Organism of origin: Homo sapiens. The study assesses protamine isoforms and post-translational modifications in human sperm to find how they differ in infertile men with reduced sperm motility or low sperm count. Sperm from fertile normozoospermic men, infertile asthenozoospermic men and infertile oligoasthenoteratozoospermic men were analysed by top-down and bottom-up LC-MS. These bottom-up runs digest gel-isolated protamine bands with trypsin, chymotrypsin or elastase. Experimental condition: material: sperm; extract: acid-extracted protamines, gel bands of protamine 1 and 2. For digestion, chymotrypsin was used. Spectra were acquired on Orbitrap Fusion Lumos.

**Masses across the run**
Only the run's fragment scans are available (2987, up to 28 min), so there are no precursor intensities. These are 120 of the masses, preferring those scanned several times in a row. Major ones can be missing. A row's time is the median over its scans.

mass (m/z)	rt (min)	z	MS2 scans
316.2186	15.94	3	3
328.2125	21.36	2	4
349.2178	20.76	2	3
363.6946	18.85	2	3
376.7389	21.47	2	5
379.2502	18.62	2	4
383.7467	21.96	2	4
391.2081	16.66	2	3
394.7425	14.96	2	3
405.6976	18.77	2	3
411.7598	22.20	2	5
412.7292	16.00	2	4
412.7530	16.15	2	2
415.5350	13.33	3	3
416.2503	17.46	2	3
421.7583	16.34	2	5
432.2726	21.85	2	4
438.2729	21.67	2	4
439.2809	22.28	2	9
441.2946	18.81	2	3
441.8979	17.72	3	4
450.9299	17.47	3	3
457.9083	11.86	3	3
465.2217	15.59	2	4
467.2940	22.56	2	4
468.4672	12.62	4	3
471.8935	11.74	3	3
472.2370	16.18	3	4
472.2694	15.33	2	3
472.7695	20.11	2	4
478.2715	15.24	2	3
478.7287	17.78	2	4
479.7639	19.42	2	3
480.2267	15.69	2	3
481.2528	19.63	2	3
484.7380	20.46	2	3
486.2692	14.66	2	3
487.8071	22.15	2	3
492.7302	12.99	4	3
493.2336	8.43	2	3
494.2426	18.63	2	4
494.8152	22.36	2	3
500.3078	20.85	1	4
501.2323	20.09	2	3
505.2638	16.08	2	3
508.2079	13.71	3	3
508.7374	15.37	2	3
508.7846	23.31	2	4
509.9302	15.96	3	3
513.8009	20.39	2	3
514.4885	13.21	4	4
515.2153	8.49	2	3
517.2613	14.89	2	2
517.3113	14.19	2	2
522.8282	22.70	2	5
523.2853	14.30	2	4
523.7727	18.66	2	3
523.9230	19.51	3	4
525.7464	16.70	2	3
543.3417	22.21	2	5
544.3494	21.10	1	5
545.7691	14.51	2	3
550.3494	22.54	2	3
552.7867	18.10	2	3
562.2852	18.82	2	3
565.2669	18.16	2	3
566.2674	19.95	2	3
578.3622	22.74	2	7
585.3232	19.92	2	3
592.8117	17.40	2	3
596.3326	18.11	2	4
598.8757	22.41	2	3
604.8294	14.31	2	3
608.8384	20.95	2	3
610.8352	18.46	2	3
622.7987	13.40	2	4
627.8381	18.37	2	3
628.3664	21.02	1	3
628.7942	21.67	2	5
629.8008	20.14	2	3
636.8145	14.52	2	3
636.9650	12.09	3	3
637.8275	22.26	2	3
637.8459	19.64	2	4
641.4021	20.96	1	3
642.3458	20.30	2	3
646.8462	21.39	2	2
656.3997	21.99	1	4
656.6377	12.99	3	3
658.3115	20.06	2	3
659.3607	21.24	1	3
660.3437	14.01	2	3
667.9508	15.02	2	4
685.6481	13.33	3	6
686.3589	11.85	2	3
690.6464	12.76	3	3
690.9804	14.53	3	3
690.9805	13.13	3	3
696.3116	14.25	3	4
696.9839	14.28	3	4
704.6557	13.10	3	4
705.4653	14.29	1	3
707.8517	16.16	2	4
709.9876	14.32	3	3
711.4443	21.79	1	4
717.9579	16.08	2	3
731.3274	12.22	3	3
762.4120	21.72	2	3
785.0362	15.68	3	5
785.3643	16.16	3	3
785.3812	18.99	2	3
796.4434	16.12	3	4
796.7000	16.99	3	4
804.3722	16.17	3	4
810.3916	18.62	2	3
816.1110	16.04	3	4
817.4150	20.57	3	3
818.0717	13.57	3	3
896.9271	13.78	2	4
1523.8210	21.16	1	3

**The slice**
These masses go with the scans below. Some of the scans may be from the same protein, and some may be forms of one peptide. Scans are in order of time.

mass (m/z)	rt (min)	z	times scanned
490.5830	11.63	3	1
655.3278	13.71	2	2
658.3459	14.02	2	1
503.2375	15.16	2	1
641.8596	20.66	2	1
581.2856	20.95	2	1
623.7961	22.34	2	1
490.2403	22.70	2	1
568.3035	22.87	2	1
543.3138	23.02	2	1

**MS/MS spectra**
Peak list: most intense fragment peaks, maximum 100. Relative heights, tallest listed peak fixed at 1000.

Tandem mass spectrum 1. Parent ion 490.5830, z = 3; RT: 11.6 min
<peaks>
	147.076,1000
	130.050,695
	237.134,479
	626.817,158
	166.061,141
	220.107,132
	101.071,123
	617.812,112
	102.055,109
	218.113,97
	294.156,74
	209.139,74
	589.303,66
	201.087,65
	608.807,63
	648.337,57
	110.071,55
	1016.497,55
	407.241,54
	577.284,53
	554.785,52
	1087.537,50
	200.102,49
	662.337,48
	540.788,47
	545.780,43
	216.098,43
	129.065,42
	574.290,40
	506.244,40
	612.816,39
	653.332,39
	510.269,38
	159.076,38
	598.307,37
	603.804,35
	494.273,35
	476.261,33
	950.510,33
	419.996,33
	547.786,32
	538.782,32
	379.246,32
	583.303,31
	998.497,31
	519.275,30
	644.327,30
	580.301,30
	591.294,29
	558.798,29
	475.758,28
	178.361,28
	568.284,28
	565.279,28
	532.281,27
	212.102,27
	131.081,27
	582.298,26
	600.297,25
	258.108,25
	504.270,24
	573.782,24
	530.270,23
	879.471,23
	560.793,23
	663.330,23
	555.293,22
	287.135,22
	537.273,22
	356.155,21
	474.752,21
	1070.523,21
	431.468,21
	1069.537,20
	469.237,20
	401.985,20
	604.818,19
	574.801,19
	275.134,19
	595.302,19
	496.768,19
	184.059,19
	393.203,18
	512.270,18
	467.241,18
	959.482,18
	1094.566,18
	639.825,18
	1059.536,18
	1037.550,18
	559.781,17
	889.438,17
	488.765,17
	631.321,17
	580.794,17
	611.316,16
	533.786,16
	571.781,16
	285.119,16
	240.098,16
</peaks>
Ranked matches:
#1 VHGLSKEQASASGAQ (almost certain)
From: Semenogelin-2 (SEMG2, Q02383)
Peak annotations: 101.07: imm. Q | 102.06: imm. E | 110.07: imm. H | 129.07: y1-H2O | 130.05: y1-NH3 | 131.08: internal AS-CO | 147.08: y1 | 159.08: internal AS | 200.10: y2-H2O | 201.09: y2-NH3 | 209.14: a2 | 216.10: internal ASG | 218.11: y2 | 237.13: b2 | 258.11: y3-NH3 | 275.13: y3 | 287.14: internal QAS | 294.16: b3 | 379.25: a4 | 407.24: b4 | 467.24: b9-NH3²⁺ | 475.76: b9²⁺ | 476.26: b5-H2O | 494.27: b5 | 510.27: b10-H2O²⁺ | 519.28: b10²⁺ | 545.78: b11-H2O²⁺ | 554.79: b11²⁺ | 589.30: b12-H2O²⁺ | 598.31: b12²⁺ | 617.81: b13-H2O²⁺ | 626.82: b13²⁺ | 653.33: b14-H2O²⁺ | 662.34: b14²⁺ | 879.47: b8 | 950.51: b9 | 1037.55: b10

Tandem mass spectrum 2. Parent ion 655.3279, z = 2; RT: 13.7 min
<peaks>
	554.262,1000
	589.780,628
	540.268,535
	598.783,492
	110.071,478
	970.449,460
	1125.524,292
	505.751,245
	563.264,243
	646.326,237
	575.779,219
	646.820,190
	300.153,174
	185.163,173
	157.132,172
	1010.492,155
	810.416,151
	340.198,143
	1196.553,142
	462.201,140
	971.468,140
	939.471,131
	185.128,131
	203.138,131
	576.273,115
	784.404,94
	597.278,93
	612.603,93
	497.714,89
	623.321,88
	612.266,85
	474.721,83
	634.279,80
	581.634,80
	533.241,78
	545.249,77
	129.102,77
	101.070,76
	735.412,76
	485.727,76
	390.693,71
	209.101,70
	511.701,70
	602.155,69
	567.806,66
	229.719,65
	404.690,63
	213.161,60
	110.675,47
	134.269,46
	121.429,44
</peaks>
Ranked matches:
#1 IADAEQRGEHAL (almost certain)
From: Keratin, type II cytoskeletal 2 epidermal (KRT2, P35908) (or a close relative), a common contaminant
Peak annotations: 101.07: imm. Q | 110.07: imm. H | 157.13: a2 | 185.13: b2 | 203.14: y2 | 209.10: internal HA | 300.15: b3 | 340.20: y3 | 485.73: b9²⁺ | 505.75: y9²⁺ | 545.25: b10-H2O²⁺ | 554.26: b10²⁺ | 563.26: y10²⁺ | 589.78: b11²⁺ | 598.78: y11²⁺ | 646.33: precursor-H2O²⁺ | 646.82: precursor-NH3²⁺ | 784.40: b7 | 810.42: y7 | 939.47: y8 | 970.45: b9 | 1010.49: y9 | 1125.52: y10 | 1196.55: y11

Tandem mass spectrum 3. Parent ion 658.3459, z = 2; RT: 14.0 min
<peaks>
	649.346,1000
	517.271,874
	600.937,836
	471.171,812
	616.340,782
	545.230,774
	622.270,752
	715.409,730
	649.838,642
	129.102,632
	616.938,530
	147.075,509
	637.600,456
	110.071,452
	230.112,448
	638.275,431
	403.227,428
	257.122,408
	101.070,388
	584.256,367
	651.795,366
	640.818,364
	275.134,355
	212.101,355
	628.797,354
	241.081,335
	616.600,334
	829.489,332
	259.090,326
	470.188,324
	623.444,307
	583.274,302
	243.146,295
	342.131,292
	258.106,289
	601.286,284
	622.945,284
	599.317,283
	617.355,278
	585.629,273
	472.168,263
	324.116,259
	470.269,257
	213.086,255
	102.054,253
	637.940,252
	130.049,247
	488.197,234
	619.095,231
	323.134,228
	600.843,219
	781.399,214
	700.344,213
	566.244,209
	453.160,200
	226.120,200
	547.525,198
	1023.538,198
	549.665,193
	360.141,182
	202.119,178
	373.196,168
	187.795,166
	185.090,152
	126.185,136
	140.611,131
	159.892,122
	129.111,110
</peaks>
Ranked matches:
#1 QTEELVVNKQQ (almost certain)
From: Semenogelin-2 (SEMG2, Q02383)
Peak annotations: 101.07: a1 | 102.05: imm. E | 130.05: y1-NH3 | 147.08: y1 | 202.12: a2 | 212.10: b2-H2O | 213.09: b2-NH3 | 230.11: b2 | 241.08: internal EE-H2O | 243.15: internal NK | 257.12: y2-H2O | 258.11: y2-NH3 | 259.09: internal EE | 275.13: y2 | 342.13: b3-NH3 | 360.14: internal TEE | 403.23: y3 | 470.19: b4-H2O | 470.27: y8-H2O²⁺ | 471.17: b4-NH3 | 488.20: b4 | 517.27: y4 | 583.27: b5-H2O | 584.26: b5-NH3 | 599.32: y5-NH3 | 601.29: b5 | 616.34: y5 | 649.35: precursor-H2O²⁺ | 649.84: precursor-NH3²⁺ | 700.34: b6 | 715.41: y6 | 781.40: b7-H2O | 1023.54: b9-H2O

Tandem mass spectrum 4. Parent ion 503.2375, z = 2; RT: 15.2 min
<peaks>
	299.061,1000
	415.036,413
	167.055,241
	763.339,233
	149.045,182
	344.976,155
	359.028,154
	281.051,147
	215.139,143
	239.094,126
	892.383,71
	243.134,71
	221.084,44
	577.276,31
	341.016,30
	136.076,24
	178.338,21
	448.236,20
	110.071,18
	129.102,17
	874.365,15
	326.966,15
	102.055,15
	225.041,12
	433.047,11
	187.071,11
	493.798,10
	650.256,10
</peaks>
Ranked matches:
#1 LEGEEC[+57.0215]RL (almost certain)
From: Keratin, type II cytoskeletal 5 (KRT5, P13647) (or a close relative), a common contaminant
Peak annotations: 102.06: imm. E | 215.14: a2 | 243.13: b2 | 448.24: y3 | 577.28: y4 | 763.34: y6 | 874.37: b7 | 892.38: y7

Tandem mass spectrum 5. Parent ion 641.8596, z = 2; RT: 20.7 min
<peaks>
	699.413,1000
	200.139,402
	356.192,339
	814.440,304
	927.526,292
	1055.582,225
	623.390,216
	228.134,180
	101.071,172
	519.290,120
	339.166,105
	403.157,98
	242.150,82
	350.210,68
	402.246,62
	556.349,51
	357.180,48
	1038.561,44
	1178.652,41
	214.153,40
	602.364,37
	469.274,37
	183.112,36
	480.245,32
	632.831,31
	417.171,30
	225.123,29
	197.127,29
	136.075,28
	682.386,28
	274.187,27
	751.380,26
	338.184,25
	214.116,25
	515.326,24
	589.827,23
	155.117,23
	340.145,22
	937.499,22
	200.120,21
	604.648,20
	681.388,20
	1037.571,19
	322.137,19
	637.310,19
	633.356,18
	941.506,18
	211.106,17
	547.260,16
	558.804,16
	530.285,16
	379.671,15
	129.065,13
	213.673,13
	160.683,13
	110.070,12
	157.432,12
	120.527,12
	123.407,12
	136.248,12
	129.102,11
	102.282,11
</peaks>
Ranked matches:
#1 NLQIDPSIQRV (almost certain)
From: Keratin, type II cytoskeletal 5 (KRT5, P13647) (or a close relative), a common contaminant
Peak annotations: 101.07: imm. Q | 200.14: a2 | 211.11: b2-NH3 | 214.15: internal LQ-CO | 228.13: b2 | 242.15: internal LQ | 274.19: y2 | 338.18: b3-H2O | 339.17: b3-NH3 | 350.21: y6²⁺ | 356.19: b3 | 402.25: y3 | 469.27: b4 | 515.33: y4 | 519.29: y9-H2O²⁺ | 602.36: y5 | 682.39: y6-NH3 | 699.41: y6 | 814.44: y7 | 927.53: y8 | 1037.57: y9-H2O | 1038.56: y9-NH3 | 1055.58: y9

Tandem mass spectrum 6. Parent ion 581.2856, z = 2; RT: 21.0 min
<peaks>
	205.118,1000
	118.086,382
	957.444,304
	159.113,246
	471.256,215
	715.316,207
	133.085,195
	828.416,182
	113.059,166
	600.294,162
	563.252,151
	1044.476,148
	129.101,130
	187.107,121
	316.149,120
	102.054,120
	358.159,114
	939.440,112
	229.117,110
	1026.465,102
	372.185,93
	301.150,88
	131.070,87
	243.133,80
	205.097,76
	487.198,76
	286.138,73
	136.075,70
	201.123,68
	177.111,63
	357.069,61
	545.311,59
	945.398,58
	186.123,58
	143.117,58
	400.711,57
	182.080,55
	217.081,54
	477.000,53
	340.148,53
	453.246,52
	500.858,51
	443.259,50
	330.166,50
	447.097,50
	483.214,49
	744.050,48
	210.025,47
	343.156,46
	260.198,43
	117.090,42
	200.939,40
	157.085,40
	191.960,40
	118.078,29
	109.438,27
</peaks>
Ranked matches:
#1 GKDAVEDLESV (almost certain)
From: Dermcidin (DCD, P81605), a common contaminant
Peak annotations: 102.05: imm. E | 118.09: y1 | 186.12: b2 | 187.11: y2-H2O | 201.12: internal VE-CO | 205.12: y2 | 217.08: internal ES | 229.12: internal VE | 243.13: internal LE | 286.14: internal DAV | 301.15: b3 | 316.15: y3-H2O | 330.17: internal LES | 340.15: internal EDL-H2O | 358.16: internal EDL | 372.19: b4 | 443.26: a5 | 453.25: b5-H2O | 471.26: b5 | 487.20: internal EDLE | 600.29: b6 | 715.32: b7 | 828.42: b8 | 939.44: b9-H2O | 957.44: b9 | 1026.47: b10-H2O | 1044.48: b10

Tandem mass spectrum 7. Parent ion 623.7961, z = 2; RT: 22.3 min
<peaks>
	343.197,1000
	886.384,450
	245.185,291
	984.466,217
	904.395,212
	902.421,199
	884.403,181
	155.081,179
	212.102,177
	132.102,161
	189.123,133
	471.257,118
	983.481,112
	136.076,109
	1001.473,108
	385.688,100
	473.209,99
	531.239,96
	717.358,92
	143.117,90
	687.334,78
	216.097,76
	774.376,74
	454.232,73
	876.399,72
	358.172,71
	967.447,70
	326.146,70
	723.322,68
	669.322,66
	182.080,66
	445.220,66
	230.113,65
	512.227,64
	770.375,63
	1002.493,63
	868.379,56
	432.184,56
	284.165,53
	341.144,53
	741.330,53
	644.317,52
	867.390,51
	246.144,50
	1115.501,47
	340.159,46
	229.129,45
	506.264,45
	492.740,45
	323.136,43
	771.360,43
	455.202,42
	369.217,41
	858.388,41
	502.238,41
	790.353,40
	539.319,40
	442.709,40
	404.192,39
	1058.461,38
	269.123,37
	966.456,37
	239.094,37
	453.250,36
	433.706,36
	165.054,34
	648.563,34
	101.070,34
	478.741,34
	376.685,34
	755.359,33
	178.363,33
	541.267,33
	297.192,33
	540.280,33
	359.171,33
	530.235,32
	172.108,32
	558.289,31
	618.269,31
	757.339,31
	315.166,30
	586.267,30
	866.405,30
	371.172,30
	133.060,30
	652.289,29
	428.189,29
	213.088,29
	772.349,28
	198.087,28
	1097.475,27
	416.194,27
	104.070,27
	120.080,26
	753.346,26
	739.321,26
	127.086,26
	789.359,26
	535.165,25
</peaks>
Ranked matches:
#1 GGPGGFGPGGYPGGI (almost certain)
From: Keratin, type II cytoskeletal 2 epidermal (KRT2, P35908) (or a close relative), a common contaminant
Peak annotations: 120.08: imm. F | 127.09: internal GP-CO | 132.10: y1 | 136.08: imm. Y | 155.08: internal GP | 189.12: y2 | 212.10: b3 | 246.14: y3 | 269.12: b4 | 326.15: b5 | 343.20: y4 | 359.17: internal PGGF | 416.19: internal PGGFG | 445.22: a6 | 455.20: b6-H2O | 473.21: b6 | 502.24: a7 | 506.26: y5 | 512.23: b7-H2O | 530.24: b7 | 717.36: y8 | 723.32: b10-H2O | 741.33: b10 | 774.38: y9 | 876.40: a11 | 886.38: b11-H2O | 904.40: b11 | 1058.46: b13 | 1097.48: b14-H2O | 1115.50: b14

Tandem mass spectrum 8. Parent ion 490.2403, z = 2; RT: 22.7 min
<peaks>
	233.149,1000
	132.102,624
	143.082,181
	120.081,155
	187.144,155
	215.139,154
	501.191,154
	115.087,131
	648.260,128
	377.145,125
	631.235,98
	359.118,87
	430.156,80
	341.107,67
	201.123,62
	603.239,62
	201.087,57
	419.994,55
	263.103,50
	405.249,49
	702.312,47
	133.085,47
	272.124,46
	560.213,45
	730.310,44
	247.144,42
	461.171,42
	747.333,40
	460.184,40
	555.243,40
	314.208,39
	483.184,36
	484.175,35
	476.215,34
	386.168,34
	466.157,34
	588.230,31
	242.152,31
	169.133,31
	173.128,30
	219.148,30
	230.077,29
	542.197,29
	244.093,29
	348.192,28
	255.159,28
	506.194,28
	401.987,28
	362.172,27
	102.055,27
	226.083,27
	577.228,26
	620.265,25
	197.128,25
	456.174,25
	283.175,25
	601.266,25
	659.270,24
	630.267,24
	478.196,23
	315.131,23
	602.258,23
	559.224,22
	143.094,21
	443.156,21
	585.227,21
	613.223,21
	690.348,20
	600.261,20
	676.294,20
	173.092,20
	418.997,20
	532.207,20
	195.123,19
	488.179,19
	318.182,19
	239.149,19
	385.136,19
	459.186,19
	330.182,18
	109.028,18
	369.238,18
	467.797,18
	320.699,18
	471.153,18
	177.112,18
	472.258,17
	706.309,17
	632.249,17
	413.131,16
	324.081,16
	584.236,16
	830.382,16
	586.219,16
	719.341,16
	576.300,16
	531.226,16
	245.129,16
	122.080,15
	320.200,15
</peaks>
Ranked matches:
#1 AAENDFVTL (almost certain)
From: Keratin, type II cytoskeletal 2 epidermal (KRT2, P35908) (or a close relative), a common contaminant
Peak annotations: 102.06: imm. E | 115.09: a2 | 120.08: imm. F | 132.10: y1 | 143.08: b2 | 173.09: internal AE-CO | 173.13: internal VT-CO | 201.09: internal AE | 201.12: internal VT | 215.14: y2-H2O | 219.15: internal FV-CO | 226.08: internal EN-H2O | 230.08: internal ND | 233.15: y2 | 244.09: internal EN | 247.14: internal FV | 263.10: internal DF | 272.12: b3 | 314.21: y3-H2O | 315.13: internal AEN | 330.18: internal FVT-H2O | 341.11: internal END-H2O | 348.19: internal FVT | 359.12: internal END | 362.17: internal DFV | 377.15: internal NDF | 386.17: b4 | 430.16: internal AEND | 476.22: internal NDFV | 483.18: b5-H2O | 484.18: b5-NH3 | 501.19: b5 | 576.30: y5-H2O | 620.27: a6 | 631.24: b6-NH3 | 648.26: b6 | 690.35: y6-H2O | 730.31: b7-NH3 | 747.33: b7

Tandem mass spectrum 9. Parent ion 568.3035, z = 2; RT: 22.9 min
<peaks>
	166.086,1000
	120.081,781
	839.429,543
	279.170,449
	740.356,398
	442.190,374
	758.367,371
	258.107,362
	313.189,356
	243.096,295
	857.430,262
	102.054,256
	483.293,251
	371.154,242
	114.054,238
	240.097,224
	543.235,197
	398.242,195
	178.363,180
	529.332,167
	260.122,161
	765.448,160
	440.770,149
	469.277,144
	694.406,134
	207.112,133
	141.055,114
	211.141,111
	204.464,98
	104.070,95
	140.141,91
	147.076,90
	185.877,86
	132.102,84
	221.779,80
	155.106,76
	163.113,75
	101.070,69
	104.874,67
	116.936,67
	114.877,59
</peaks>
Ranked matches:
#1 [+42.0106]-AEQATKSVLF (almost certain)
From: Low molecular weight phosphotyrosine protein phosphatase (ACP1, P24666)
Peak annotations: 101.07: imm. Q | 102.05: imm. E | 114.05: b1 | 120.08: imm. F | 166.09: y1 | 240.10: internal EQ-H2O | 243.10: b2 | 258.11: internal EQ | 279.17: y2 | 371.15: b3 | 442.19: b4 | 543.24: b5 | 694.41: y6 | 740.36: b7-H2O | 758.37: b7 | 765.45: y7 | 839.43: b8-H2O | 857.43: b8

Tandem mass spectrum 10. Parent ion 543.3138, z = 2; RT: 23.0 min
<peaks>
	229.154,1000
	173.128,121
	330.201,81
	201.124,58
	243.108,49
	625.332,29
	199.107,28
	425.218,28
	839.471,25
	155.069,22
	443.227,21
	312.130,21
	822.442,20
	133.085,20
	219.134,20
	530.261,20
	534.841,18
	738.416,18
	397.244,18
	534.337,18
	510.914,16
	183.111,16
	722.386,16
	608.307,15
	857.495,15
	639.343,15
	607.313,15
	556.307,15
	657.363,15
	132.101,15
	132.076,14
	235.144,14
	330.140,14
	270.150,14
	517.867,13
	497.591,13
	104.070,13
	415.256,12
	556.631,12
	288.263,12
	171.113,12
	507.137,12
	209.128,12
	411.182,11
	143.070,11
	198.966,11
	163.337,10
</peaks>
Ranked matches:
#1 TVNQSLLTPL (almost certain)
From: Keratin, type II cytoskeletal 5 (KRT5, P13647) (or a close relative), a common contaminant
Peak annotations: 132.10: y1 | 171.11: internal TP-CO | 173.13: a2 | 183.11: b2-H2O | 199.11: internal TP | 201.12: b2 | 229.15: y2 | 243.11: internal NQ | 312.13: internal NQS-H2O | 330.14: internal NQS | 330.20: y3 | 415.26: internal SLLT | 425.22: b4-H2O | 443.23: b4 | 530.26: b5 | 625.33: b6-H2O | 738.42: b7-H2O | 839.47: b8-H2O

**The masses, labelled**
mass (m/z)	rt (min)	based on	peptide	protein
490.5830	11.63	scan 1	VHGLSKEQASASGAQ	SEMG2
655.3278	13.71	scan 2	IADAEQRGEHAL	KRT2 (or a close relative), a contaminant
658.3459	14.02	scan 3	QTEELVVNKQQ	SEMG2
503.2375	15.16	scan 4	LEGEEC[+57.0215]RL	KRT5 (or a close relative), a contaminant
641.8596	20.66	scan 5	NLQIDPSIQRV	KRT5 (or a close relative), a contaminant
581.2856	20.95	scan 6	GKDAVEDLESV	DCD, a contaminant
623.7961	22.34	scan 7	GGPGGFGPGGYPGGI	KRT2 (or a close relative), a contaminant
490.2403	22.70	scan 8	AAENDFVTL	KRT2 (or a close relative), a contaminant
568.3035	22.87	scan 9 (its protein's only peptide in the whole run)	[+42.0106]-AEQATKSVLF	ACP1 (rests on one peptide)
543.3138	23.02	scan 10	TVNQSLLTPL	KRT5 (or a close relative), a contaminant

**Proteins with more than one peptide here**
- Scans 1 and 3: 2 peptides of Semenogelin-2 (SEMG2, Q02383). These scans cover residues 168-182 and 197-207 of its 582 residues.
- Scans 2, 7 and 8: 3 peptides of Keratin, type II cytoskeletal 2 epidermal (KRT2, P35908), a common contaminant. These scans cover residues 136-150, 277-285 and 424-435 of its 639 residues.
- Scans 4, 5 and 10: 3 peptides of Keratin, type II cytoskeletal 5 (KRT5, P13647), a common contaminant. These scans cover residues 144-164 and 474-481 of its 590 residues. 2 of the peptides could also come from a close relative.